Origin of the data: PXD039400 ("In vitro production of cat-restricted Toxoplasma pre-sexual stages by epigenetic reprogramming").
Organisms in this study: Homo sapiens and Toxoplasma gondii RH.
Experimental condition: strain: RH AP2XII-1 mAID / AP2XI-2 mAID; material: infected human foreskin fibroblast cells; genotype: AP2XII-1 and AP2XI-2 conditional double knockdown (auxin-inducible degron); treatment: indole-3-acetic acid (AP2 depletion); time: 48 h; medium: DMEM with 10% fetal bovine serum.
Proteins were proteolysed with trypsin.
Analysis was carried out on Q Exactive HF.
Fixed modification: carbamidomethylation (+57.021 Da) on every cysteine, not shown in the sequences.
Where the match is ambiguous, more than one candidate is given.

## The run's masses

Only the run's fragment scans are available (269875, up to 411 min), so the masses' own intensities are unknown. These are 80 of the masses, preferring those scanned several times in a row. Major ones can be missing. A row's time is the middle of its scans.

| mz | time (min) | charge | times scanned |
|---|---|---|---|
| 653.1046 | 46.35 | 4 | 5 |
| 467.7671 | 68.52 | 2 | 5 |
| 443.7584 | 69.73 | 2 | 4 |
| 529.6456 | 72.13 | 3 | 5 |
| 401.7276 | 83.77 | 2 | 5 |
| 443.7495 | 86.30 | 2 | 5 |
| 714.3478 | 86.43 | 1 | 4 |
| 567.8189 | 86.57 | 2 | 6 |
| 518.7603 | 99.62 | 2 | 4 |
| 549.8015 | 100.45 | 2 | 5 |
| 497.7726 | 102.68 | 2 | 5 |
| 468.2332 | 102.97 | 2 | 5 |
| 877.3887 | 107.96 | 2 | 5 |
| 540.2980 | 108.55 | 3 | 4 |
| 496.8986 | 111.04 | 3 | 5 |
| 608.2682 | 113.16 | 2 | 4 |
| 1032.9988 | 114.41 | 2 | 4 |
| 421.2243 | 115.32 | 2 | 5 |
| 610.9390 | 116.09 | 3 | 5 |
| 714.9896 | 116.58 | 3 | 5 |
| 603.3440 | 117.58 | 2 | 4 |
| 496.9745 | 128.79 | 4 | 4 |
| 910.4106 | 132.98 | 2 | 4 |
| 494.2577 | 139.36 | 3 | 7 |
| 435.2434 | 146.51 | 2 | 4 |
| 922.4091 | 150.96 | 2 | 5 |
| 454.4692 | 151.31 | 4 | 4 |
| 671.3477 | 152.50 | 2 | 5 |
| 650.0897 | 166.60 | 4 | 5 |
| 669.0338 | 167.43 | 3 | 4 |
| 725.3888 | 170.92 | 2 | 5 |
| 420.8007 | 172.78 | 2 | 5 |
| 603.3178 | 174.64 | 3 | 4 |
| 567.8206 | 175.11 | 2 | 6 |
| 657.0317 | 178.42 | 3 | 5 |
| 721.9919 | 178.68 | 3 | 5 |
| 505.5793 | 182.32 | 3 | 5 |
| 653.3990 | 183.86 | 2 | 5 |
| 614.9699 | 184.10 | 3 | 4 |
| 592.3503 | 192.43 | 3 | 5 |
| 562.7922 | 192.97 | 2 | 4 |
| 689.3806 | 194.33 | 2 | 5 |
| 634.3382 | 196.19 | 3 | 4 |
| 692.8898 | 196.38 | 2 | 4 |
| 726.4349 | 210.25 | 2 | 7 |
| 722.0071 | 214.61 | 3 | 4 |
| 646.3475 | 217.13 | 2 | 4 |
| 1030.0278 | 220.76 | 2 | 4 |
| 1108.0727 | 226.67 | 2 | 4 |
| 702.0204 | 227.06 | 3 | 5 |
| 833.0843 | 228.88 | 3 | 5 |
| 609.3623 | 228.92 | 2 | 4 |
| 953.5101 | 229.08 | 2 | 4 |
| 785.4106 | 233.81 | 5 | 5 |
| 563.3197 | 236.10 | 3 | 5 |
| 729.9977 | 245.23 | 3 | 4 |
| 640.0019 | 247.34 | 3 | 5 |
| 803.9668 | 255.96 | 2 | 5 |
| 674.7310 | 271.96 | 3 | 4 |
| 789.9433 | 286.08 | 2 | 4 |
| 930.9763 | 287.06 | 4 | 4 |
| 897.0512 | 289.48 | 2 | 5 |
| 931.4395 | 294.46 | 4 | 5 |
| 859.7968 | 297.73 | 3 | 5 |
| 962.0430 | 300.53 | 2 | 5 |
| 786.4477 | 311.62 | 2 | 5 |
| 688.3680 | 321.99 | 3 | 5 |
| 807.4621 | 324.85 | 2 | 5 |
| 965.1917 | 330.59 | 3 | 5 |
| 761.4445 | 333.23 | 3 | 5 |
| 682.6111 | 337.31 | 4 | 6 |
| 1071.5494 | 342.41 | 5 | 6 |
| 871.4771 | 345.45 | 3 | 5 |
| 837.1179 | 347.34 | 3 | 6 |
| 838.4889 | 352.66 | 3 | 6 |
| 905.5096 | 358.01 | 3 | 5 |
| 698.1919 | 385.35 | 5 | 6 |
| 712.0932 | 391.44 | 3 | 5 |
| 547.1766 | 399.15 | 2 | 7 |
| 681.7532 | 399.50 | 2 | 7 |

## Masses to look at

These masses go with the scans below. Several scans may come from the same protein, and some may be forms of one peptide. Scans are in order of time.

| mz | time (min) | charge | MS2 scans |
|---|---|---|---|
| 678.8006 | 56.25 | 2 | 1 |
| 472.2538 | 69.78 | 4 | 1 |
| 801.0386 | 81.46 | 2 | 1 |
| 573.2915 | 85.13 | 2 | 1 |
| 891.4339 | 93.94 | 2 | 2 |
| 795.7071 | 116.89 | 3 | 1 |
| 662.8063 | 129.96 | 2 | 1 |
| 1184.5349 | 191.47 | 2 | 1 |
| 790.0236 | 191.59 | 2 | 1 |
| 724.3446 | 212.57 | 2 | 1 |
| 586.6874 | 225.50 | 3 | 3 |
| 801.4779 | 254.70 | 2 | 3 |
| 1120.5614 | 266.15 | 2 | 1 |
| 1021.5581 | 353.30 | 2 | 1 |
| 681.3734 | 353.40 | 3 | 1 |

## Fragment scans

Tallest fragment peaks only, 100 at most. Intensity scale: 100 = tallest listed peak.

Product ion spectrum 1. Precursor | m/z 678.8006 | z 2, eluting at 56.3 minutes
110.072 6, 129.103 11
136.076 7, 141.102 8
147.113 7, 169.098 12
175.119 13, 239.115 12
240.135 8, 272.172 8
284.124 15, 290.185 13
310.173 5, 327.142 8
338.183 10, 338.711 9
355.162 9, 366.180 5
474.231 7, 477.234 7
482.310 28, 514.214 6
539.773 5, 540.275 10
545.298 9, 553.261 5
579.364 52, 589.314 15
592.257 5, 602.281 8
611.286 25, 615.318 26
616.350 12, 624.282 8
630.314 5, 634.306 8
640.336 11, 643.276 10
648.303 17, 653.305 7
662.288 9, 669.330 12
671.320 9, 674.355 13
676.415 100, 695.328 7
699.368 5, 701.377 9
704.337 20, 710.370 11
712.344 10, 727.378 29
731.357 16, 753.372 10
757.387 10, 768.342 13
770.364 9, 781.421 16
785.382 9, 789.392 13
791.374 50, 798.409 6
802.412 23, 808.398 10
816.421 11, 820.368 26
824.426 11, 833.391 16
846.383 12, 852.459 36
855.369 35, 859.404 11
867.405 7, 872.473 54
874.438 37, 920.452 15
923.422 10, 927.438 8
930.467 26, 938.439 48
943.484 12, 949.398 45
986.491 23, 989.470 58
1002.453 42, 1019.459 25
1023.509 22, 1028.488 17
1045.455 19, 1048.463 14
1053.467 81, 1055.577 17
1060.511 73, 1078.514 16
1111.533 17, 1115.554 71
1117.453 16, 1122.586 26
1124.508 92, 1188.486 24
Ion assignments: 175.119 = y(1) +R | 653.305 = y(5) | 768.342 = y(6) +D | 855.369 = y(7) +S | 1002.453 = y(8) +F | 1117.453 = y(9) +D | 1188.486 = y(10) +A | 643.276 = y(11)^2 +P | 169.098 = b(2) +AP | 240.135 = b(3) +A | 355.162 = b(4) +D | 589.314 = y(5)-64 | 704.337 = y(6)-64 | 791.374 = y(7)-64 | 938.439 = y(8)-64 | 1053.467 = y(9)-64 | 1124.508 = y(10)-64 | 611.286 = y(11)-64^2 | 141.102 = a(2)
Best hit: APADFSDM(+15.99)M(+15.99)LAR
Confidence: 90%

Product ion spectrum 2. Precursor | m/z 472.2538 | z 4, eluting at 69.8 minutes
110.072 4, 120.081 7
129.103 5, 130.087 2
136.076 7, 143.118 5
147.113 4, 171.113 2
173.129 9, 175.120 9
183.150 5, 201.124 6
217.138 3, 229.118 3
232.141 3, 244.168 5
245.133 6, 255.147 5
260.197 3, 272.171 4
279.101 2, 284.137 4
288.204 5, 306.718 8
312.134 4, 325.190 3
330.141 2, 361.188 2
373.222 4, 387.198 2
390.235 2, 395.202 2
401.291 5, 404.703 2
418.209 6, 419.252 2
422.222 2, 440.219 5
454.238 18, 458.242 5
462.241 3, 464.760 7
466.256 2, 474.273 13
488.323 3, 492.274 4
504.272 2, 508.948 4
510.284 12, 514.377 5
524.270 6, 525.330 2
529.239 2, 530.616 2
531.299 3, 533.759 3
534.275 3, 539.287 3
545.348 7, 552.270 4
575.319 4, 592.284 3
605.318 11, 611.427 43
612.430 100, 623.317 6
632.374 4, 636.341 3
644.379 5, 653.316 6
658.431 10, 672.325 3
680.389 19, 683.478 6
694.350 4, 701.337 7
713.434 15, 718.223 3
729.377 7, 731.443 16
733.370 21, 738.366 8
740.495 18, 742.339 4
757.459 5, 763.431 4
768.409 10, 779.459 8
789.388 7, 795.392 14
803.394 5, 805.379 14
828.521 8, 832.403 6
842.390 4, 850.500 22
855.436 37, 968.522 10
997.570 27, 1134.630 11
Ion assignments: 175.120 = y(1) +R | 272.171 = y(2) +P | 373.222 = y(3) +T | 510.284 = y(4) +H | 680.389 = y(6) +AV | 779.459 = y(7) +V | 390.235 = y(7)^2 | 850.500 = y(8) +A | 997.570 = y(9) +F | 1134.630 = y(10) +H | 636.341 = y(11)^2 +H | 738.366 = y(13)^2 +GM(+15.99) | 201.124 = b(2) +SL | 255.147 = y(2)-17 | 492.274 = y(4)-18 | 701.337 = y(12)-17^2 | 729.377 = y(13)-18^2 | 173.129 = a(2) | 110.072 = imm H | 120.081 = imm F
Best hit: SLPLGM(+15.99)HHFAVAVHTPR
Confidence: 99%

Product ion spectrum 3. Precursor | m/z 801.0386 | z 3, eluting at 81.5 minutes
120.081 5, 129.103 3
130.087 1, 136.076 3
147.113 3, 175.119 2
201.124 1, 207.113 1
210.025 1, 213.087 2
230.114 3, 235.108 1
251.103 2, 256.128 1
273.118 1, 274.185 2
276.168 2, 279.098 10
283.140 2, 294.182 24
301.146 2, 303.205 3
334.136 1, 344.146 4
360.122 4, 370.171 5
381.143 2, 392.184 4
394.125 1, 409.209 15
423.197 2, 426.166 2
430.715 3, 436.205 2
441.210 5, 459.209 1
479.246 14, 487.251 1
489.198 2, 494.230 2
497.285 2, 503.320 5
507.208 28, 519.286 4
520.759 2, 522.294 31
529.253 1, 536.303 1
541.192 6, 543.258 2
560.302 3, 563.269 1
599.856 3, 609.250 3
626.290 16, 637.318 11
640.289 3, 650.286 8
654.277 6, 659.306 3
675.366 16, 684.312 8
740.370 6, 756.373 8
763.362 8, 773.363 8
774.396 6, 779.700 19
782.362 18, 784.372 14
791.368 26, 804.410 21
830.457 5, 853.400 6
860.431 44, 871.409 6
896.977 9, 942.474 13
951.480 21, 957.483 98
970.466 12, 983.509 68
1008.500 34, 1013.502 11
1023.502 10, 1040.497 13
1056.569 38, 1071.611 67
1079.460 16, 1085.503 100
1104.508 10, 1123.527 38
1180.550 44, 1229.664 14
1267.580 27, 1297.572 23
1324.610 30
Ion assignments: 175.119 = y(1) +R | 274.185 = y(2) +V | 563.269 = y(4) +CE | 650.286 = y(5) +S | 763.362 = y(6) +L | 860.431 = y(7) +P | 430.715 = y(7)^2 | 957.483 = y(8) +P | 479.246 = y(8)^2 | 1104.508 = y(9) +M(+15.99) | 784.372 = b(7) | 871.409 = b(8) +S | 436.205 = b(8)^2 | 970.466 = b(9) +V | 1085.503 = b(10) +D | 543.258 = b(10)^2 | 1297.572 = b(12) +PD | 637.318 = b(6)-18 | 853.400 = b(8)-18 | 640.289 = b(12)-18^2 | 756.373 = a(7) | 942.474 = a(9) | 779.700 = prec-64^3 | 360.122 = PDM(+15.99) internal
Best hit: AGRPLCESVDPDM(+15.99)PPLSCEVR
Confidence: 99%
Likely co-fragmented peptide: SAAAASAPSLTINAVEK (2+), giving 147.113 = y(1) | 230.114 = b(3) | 301.146 = b(4) | 560.302 = y(5) | 1229.664 = y(12)

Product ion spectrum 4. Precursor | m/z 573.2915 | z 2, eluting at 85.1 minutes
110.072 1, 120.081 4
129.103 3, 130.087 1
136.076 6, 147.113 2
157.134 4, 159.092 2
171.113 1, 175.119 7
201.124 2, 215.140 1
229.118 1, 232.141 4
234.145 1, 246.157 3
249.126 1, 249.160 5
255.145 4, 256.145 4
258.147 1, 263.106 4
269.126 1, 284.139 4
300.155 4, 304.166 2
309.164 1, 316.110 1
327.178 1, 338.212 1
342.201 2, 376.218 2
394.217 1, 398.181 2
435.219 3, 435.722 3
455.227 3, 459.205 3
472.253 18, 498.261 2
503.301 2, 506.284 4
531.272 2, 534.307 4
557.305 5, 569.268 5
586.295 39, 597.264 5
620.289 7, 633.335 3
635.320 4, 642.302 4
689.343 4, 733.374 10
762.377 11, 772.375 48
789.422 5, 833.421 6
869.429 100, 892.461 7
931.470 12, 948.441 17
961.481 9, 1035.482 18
Ion assignments: 175.119 = y(1) +R | 246.157 = y(2) +A | 472.253 = y(4) +PE | 586.295 = y(5) +N | 772.375 = y(6) +W | 869.429 = y(7) +P | 435.219 = y(7)^2 | 455.227 = y(4)-17 | 569.268 = y(5)-17 | 249.160 = a(2) | 256.145 = PW-28 internal | 284.139 = PW internal | 398.181 = PWN internal | 136.076 = imm Y | 159.092 = imm W | 435.722 = y(7)^2 13C
Best hit: LYPWNPEAR
Confidence: 99%

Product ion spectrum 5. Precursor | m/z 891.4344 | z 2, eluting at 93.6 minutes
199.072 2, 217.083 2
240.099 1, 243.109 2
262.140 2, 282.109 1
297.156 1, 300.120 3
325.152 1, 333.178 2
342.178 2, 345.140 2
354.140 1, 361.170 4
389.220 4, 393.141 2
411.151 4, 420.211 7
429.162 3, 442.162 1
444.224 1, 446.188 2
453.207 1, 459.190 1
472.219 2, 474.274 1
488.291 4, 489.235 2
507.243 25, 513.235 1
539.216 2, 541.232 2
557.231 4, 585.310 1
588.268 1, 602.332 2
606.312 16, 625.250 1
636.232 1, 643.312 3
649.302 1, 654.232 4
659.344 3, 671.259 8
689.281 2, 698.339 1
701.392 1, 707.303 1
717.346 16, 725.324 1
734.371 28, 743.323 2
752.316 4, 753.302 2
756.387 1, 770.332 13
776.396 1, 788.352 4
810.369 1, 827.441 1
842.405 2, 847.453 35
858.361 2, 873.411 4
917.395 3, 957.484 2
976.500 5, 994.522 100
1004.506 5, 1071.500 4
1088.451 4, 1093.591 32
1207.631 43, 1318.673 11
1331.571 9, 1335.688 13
Ion assignments: 262.140 = y(2) +DK | 333.178 = y(3) +A | 420.211 = y(4) +S | 507.243 = y(5) +S | 606.312 = y(6) +V | 734.371 = y(7) +Q | 847.453 = y(8) +I | 994.522 = y(9) +F | 1093.591 = y(10) +V | 1207.631 = y(11) +N | 1335.688 = y(12) +Q | 776.396 = y(14)^2 +SE | 689.281 = b(6) | 788.352 = b(7) +V | 489.235 = y(5)-18 | 717.346 = y(7)-17 | 1318.673 = y(12)-17 | 659.344 = y(12)-18^2 | 300.120 = b(3)-18 | 429.162 = b(4)-18 | 671.259 = b(6)-18 | 770.332 = b(7)-18 | 917.395 = b(8)-18 | 199.072 = SE-18 internal | 217.083 = SE internal | 243.109 = QN internal | 342.178 = QNV internal | 345.140 = SEQ internal | 389.220 = FIQ internal | 446.188 = TSEQ internal | 474.274 = NVFI internal | 488.291 = VFIQ internal
Best hit: ETSEQNVFIQVSSADK
Confidence: 99%

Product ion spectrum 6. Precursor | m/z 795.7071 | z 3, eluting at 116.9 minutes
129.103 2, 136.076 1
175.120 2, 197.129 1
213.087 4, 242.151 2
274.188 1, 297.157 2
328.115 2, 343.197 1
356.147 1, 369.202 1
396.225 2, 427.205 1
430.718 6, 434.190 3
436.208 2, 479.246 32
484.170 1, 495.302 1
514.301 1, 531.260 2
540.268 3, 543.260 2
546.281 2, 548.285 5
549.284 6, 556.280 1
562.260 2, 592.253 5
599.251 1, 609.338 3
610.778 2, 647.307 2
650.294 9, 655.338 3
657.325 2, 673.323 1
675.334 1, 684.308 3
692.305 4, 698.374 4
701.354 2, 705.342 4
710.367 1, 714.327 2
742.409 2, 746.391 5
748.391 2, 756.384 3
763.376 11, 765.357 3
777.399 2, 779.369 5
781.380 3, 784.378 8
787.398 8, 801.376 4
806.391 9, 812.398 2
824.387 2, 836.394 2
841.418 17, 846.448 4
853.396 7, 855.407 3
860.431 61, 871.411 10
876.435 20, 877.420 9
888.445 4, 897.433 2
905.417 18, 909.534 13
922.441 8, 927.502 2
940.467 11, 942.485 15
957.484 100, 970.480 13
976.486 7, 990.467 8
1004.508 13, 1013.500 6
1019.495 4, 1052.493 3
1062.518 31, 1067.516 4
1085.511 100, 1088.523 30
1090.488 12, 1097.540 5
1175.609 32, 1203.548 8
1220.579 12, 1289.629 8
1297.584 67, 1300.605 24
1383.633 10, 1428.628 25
Compared with scan 3, this peptide measures about 15.99 Da lighter. The peaks in common include scan 3's y(1), y(2), y(5), y(6), y(7), y(7)^2, y(8) and y(8)^2. Shifted by that mass: scan 3's y(9) to 1088.523.
Ion assignments: 175.120 = y(1) +R | 274.188 = y(2) +V | 650.294 = y(5) +SCE | 763.376 = y(6) +L | 860.431 = y(7) +P | 430.718 = y(7)^2 | 957.484 = y(8) +P | 479.246 = y(8)^2 | 1088.523 = y(9) +M | 1203.548 = y(10) +D | 1300.605 = y(11) +P | 801.376 = y(14)^2 +SVD | 495.302 = b(5) | 655.338 = b(6) +C | 784.378 = b(7) +E | 871.411 = b(8) +S | 436.208 = b(8)^2 | 970.480 = b(9) +V | 1085.511 = b(10) +D | 543.260 = b(10)^2 | 1297.584 = b(12) +PD | 1428.628 = b(13) +M | 940.467 = y(8)-17 | 853.396 = b(8)-18 | 427.205 = b(8)-18^2 | 756.384 = a(7) | 213.087 = DP internal | 328.115 = DPD internal | 684.308 = PPLSCE internal
Best hit: AGRPLCESVDPDMPPLSCEVR
Confidence: 99%
Likely co-fragmented peptide: NVTVIGQETVPFER (2+), giving 548.285 = y(4) | 942.485 = b(9) | 1062.518 = y(9) | 1175.609 = y(10)

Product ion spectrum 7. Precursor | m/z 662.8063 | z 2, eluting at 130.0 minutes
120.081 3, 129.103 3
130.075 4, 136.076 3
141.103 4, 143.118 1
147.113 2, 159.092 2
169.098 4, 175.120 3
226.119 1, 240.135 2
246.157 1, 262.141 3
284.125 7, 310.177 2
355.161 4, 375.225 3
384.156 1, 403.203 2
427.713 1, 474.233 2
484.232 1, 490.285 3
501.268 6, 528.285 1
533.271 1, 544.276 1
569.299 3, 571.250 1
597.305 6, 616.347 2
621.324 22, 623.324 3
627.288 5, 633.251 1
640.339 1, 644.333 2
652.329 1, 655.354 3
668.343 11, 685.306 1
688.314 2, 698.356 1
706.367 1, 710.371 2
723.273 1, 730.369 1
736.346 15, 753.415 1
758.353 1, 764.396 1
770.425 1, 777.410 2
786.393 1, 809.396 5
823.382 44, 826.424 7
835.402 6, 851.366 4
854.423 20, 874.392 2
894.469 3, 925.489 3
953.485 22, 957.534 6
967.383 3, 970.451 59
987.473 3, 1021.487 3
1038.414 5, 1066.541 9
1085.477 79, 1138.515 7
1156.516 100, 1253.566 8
Against scan 1, this peptide measures about 31.99 Da lighter. Shared peaks include that scan's b(2), b(3), b(4) and y(1). Shifted by that mass: scan 1's y(5) to 621.324, y(6) to 736.346, y(7) to 823.382, y(8) to 970.451, y(9) to 1085.477.
Ion assignments: 175.120 = y(1) +R | 246.157 = y(2) +A | 490.285 = y(4) +ML | 621.324 = y(5) +M | 736.346 = y(6) +D | 823.382 = y(7) +S | 970.451 = y(8) +F | 1085.477 = y(9) +D | 1156.516 = y(10) +A | 1253.566 = y(11) +P | 627.288 = y(11)^2 | 169.098 = b(2) +AP | 240.135 = b(3) +A | 355.161 = b(4) +D | 1138.515 = y(10)-18 | 571.250 = b(6)-18 | 141.103 = a(2) | 284.125 = PAD internal | 633.251 = PADFSD internal | 120.081 = imm F
Best hit: APADFSDMMLAR
Confidence: 99%

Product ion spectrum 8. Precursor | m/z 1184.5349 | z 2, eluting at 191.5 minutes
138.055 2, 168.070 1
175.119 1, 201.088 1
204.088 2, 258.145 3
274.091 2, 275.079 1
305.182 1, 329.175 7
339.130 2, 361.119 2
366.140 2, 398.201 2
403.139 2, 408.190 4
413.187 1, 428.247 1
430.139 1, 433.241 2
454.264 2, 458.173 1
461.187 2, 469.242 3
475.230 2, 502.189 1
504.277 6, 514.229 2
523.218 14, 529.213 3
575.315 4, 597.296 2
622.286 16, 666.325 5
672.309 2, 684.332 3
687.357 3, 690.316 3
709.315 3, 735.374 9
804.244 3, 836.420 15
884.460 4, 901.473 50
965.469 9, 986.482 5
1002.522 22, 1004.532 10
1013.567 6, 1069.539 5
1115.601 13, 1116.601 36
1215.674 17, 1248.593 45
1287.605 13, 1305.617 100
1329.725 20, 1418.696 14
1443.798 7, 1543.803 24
Ion assignments: 408.190 = y(3) +CTK | 523.218 = y(4) +D | 622.286 = y(5) +V | 735.374 = y(6) +I | 836.420 = y(7) +T | 965.469 = y(8) +E | 1248.593 = y(10) +PW | 1305.617 = y(11) +G | 1418.696 = y(12) +L | 201.088 = b(2) +AE | 361.119 = b(3) +C | 1287.605 = y(11)-18 | 430.139 = b(4)-18 | 529.213 = b(5)-18 | 275.079 = NC internal | 403.139 = NCQ internal | 514.229 = PWET internal
Best hit: AECSVNCQLGPWETIVDCTK at M+1
Confidence: 95%

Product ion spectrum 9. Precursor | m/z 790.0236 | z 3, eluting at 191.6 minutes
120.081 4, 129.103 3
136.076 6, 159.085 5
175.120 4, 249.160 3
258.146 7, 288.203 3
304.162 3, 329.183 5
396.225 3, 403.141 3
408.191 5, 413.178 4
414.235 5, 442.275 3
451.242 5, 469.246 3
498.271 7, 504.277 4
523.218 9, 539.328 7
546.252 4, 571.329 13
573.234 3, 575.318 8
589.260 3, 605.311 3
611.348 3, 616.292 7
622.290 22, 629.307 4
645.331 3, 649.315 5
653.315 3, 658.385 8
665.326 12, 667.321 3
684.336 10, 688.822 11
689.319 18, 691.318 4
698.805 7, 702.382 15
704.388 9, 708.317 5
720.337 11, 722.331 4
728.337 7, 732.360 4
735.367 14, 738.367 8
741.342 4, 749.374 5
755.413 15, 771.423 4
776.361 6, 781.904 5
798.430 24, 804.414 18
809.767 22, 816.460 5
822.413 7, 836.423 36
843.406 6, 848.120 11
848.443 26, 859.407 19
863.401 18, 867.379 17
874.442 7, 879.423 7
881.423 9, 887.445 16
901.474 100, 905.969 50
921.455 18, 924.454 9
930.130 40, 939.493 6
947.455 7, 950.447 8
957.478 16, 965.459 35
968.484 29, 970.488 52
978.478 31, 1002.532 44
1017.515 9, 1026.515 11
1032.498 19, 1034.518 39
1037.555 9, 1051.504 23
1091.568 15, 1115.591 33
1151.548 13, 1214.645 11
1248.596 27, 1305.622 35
Ion assignments: 408.191 = y(3) +CTK | 523.218 = y(4) +D | 622.290 = y(5) +V | 735.367 = y(6) +I | 836.423 = y(7) +T | 965.459 = y(8) +E | 1151.548 = y(9) +W | 1248.596 = y(10) +P | 1305.622 = y(11) +G | 653.315 = y(11)^2 | 129.103 = y(1)-18 | 947.455 = y(8)-18 | 616.292 = y(10)-17^2
Best hit: AECSVNCQLGPWETIVDCTK at M+1
Confidence: 85%
Other candidates: another sequence or form - 15%

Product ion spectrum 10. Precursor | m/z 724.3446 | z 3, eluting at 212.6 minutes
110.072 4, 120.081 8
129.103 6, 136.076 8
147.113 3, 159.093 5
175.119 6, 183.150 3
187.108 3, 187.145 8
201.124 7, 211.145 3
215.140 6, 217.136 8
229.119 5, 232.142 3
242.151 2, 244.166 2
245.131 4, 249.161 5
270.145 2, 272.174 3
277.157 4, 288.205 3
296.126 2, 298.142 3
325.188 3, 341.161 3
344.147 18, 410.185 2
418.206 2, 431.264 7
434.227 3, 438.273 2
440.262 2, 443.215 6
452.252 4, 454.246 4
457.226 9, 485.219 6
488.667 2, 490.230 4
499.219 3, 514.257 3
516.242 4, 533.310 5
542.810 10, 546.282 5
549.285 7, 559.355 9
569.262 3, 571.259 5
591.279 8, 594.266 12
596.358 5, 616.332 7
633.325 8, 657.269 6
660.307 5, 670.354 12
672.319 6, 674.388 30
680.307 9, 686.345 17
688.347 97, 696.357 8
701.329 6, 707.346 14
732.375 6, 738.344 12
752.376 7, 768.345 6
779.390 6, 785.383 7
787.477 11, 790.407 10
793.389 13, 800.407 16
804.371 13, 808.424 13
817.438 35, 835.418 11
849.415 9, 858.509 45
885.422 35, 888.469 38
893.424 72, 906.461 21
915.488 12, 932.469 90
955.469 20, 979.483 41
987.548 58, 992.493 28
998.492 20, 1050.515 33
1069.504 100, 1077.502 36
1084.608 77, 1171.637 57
Ion assignments: 147.113 = y(1) +K | 431.264 = y(5) | 688.347 = y(7) +PC | 835.418 = y(8) +F | 932.469 = y(9) +P | 215.140 = b(2) +TL | 129.103 = y(1)-18 | 187.108 = y(2)-17 | 633.325 = b(6)-18 | 187.145 = a(2) | 120.081 = imm F | 136.076 = imm Y | 159.093 = imm W
Best hit: TLSVSYPWGSCPFPCGGLGK at M+1
Confidence: 65%
Other candidates: another sequence or form - 35%

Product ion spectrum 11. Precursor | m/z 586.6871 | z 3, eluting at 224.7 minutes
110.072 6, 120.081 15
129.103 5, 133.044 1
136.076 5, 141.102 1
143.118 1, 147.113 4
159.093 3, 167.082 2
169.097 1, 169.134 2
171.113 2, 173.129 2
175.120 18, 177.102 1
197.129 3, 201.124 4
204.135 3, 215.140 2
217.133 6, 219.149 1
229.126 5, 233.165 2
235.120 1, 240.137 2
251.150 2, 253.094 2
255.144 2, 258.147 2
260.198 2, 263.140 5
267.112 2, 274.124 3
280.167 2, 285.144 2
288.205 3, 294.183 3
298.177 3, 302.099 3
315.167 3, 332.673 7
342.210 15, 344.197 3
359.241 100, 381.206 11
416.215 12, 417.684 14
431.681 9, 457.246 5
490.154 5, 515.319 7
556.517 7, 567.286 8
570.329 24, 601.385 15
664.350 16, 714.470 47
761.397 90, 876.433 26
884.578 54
Ion assignments: 175.120 = y(1) +R | 567.286 = y(5) | 664.350 = y(6) +P | 332.673 = y(6)^2 | 761.397 = y(7) +P | 381.206 = y(7)^2 | 601.385 = b(5) | 714.470 = b(6) +I | 884.578 = b(8) +VA | 570.329 = y(11)-18^2 | 143.118 = VA-28 internal | 171.113 = VA internal | 120.081 = imm F | 136.076 = imm Y
Best hit: RIAFIIVALPPGYTAR
Confidence: 90%

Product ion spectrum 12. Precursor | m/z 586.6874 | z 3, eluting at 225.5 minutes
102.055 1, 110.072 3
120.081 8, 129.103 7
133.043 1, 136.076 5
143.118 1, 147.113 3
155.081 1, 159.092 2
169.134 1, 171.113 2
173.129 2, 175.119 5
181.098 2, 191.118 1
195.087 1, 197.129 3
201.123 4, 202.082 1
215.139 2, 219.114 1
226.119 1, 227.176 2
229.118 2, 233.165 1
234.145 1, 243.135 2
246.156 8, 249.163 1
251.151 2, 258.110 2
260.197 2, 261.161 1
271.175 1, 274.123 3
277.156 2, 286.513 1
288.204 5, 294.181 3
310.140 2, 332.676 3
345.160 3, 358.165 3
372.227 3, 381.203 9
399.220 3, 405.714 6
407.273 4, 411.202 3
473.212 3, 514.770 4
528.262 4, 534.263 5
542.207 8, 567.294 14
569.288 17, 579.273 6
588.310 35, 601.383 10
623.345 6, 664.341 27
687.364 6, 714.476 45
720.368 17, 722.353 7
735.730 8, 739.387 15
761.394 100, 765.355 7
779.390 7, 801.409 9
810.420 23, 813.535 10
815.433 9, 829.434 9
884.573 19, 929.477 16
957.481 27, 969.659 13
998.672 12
Same precursor as scan 11. Shared peaks include that scan's b(6), b(8), y(1), y(5), y(6), y(6)^2, y(7) and y(7)^2.
Ion assignments: 175.119 = y(1) +R | 246.156 = y(2) +A | 567.294 = y(5) +GYT | 664.341 = y(6) +P | 332.676 = y(6)^2 | 761.394 = y(7) +P | 381.203 = y(7)^2 | 601.383 = b(5) | 714.476 = b(6) +I | 813.535 = b(7) +V | 407.273 = b(7)^2 | 884.573 = b(8) +A | 143.118 = VA-28 internal | 155.081 = PG internal | 171.113 = VA internal | 191.118 = AF-28 internal | 219.114 = AF internal | 227.176 = II internal | 233.165 = FI-28 internal | 261.161 = FI internal | 120.081 = imm F | 136.076 = imm Y
Best hit: RIAFIIVALPPGYTAR
Confidence: 99%

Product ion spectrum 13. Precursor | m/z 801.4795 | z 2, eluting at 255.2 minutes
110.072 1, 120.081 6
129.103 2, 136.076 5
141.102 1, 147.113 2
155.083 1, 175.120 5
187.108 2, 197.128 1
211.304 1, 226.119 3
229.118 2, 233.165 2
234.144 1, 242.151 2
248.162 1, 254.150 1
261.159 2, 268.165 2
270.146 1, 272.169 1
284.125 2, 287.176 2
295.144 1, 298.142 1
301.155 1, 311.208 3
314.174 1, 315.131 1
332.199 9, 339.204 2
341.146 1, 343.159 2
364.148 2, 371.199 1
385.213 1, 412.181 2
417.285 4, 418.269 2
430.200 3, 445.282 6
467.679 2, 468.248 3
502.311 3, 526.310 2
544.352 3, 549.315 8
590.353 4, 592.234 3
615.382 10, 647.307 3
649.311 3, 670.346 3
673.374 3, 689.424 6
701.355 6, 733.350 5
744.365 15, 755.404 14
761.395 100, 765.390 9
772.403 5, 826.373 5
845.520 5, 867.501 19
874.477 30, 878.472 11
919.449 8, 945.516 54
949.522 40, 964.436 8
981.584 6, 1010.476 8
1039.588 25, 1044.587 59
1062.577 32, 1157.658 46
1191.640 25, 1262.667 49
Against scan 11, this peptide measures about 156.10 Da lighter. The peaks in common include scan 11's y(1) and y(7). Moved by the same mass: scan 11's b(5) to 445.282 (b(4) here).
Ion assignments: 175.120 = y(1) +R | 761.395 = y(7) | 874.477 = y(8) +L | 945.516 = y(9) +A | 1044.587 = y(10) +V | 1157.658 = y(11) +I | 332.199 = b(3) +IAF | 445.282 = b(4) +I | 744.365 = y(7)-17 | 417.285 = a(4) | 155.083 = PG internal | 233.165 = FI-28 internal | 261.159 = FI internal | 120.081 = imm F | 136.076 = imm Y
Best hit: IAFIIVALPPGYTAR
Confidence: 99%

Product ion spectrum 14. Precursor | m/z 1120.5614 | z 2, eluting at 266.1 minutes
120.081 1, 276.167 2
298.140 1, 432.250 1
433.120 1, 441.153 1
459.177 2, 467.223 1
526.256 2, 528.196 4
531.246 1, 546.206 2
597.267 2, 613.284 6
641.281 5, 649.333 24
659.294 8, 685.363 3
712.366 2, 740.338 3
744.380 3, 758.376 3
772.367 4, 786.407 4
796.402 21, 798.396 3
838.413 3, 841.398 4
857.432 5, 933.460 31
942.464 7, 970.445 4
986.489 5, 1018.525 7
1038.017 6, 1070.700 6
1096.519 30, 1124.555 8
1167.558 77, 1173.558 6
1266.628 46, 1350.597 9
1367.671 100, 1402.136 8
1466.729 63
Ion assignments: 276.167 = y(2) +TR | 649.333 = y(5) +PFE | 796.402 = y(6) +F | 933.460 = y(7) +H | 1096.519 = y(8) +Y | 1167.558 = y(9) +A | 1266.628 = y(10) +V | 1367.671 = y(11) +T | 1466.729 = y(12) +V | 659.294 = b(6) | 772.367 = b(7) +L | 641.281 = b(6)-18 | 744.380 = a(7) | 433.120 = DDDS internal | 120.081 = imm F
Best hit: LLDDDSLVTVAYHFPFETR at M+2
Confidence: 99%

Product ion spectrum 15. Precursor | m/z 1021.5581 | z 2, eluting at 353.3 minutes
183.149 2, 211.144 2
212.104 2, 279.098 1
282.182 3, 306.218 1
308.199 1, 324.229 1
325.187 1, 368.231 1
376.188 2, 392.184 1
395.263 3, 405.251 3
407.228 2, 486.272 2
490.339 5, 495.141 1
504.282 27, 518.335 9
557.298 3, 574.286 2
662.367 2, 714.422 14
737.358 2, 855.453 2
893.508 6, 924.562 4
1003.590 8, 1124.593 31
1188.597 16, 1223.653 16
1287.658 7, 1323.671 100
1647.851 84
Ion assignments: 855.453 = y(6) | 1323.671 = y(10) | 1647.851 = y(13) +PNI | 211.144 = b(2) +LP | 324.229 = b(3) +I | 395.263 = b(4) +A | 306.218 = b(3)-18 | 183.149 = a(2) | 212.104 = PN internal | 282.182 = PIA internal | 325.187 = PNI internal
Best hit: LPIAPNIPANWWFVTFR
Confidence: 90%

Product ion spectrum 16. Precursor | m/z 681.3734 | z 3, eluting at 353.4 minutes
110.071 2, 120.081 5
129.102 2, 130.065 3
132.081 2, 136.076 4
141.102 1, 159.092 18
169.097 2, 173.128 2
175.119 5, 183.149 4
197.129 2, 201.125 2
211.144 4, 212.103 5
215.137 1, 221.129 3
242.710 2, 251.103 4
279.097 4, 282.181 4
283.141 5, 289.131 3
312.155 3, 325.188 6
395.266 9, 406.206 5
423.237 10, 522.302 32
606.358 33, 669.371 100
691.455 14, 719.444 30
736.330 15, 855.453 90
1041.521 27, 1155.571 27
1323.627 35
The same neutral mass as scan 15, at another charge and at about the same time. Shared peaks include scan 15's b(2), b(4) and y(6).
Ion assignments: 175.119 = y(1) +R | 423.237 = y(3) +TF | 522.302 = y(4) +V | 669.371 = y(5) +F | 855.453 = y(6) +W | 1041.521 = y(7) +W | 1155.571 = y(8) +N | 211.144 = b(2) +LP | 395.266 = b(4) +IA | 606.358 = b(6) +PN | 719.444 = b(7) +I | 406.206 = y(3)-17 | 183.149 = a(2) | 141.102 = AP-28 internal | 169.097 = AP internal | 173.128 = VT-28 internal | 201.125 = VT internal | 212.103 = PN internal | 282.181 = PIA internal | 283.141 = APN internal | 325.188 = PNI internal | 120.081 = imm F | 159.092 = imm W
Best hit: LPIAPNIPANWWFVTFR
Confidence: 99%

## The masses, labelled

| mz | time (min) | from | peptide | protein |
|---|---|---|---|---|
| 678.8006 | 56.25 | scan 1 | APADFSDM(+15.99)M(+15.99)LAR | Tsp1 domain TSP12 (Precursor),related protein (A0A7J6KB72) |
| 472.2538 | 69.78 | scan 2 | SLPLGM(+15.99)HHFAVAVHTPR | Tsp1 domain TSP12 (Precursor),related protein (A0A7J6KB72) |
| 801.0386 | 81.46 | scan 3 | AGRPLCESVDPDM(+15.99)PPLSCEVR | Tsp1 domain TSP12 (Precursor),related protein (A0A7J6KB72) |
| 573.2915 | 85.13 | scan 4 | LYPWNPEAR | Tsp1 domain TSP12 (Precursor),related protein (A0A7J6KB72) |
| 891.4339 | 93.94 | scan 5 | ETSEQNVFIQVSSADK | Tsp1 domain TSP12 (Precursor),related protein (A0A7J6KB72) |
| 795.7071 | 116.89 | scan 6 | AGRPLCESVDPDMPPLSCEVR | Tsp1 domain TSP12 (Precursor),related protein (A0A7J6KB72) |
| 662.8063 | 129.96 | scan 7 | APADFSDMMLAR | Tsp1 domain TSP12 (Precursor),related protein (A0A7J6KB72) |
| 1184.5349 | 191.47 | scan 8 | AECSVNCQLGPWETIVDCTK at M+1 | Tsp1 domain TSP12 (Precursor),related protein (A0A7J6KB72) |
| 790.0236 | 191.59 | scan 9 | AECSVNCQLGPWETIVDCTK at M+1 | Tsp1 domain TSP12 (Precursor),related protein (A0A7J6KB72) |
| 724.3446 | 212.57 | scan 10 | TLSVSYPWGSCPFPCGGLGK at M+1 (uncertain) | Tsp1 domain TSP12 (Precursor),related protein (A0A7J6KB72), if the peptide is right |
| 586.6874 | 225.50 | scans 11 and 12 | RIAFIIVALPPGYTAR | Tsp1 domain TSP12 (Precursor),related protein (A0A7J6KB72) |
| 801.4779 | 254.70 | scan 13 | IAFIIVALPPGYTAR | Tsp1 domain TSP12 (Precursor),related protein (A0A7J6KB72) |
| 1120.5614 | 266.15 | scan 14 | LLDDDSLVTVAYHFPFETR at M+2 | Tsp1 domain TSP12 (Precursor),related protein (A0A7J6KB72) |
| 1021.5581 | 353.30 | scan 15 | LPIAPNIPANWWFVTFR | Tsp1 domain TSP12 (Precursor),related protein (A0A7J6KB72) |
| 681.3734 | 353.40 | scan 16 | LPIAPNIPANWWFVTFR | Tsp1 domain TSP12 (Precursor),related protein (A0A7J6KB72) |

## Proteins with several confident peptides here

- Scans 1, 2, 3, 4, 5, 6, 7, 8, 9, 11, 12, 13, 14, 15 and 16: 10 peptides of Tsp1 domain TSP12 (Precursor),related protein (TGRH88_010100, A0A7J6KB72, Toxoplasma gondii). These scans cover residues 437-448, 468-486, 490-526, 537-552, 555-588, 657-676 and 707-715 of its 1329 residues. Scan 10 may belong here too.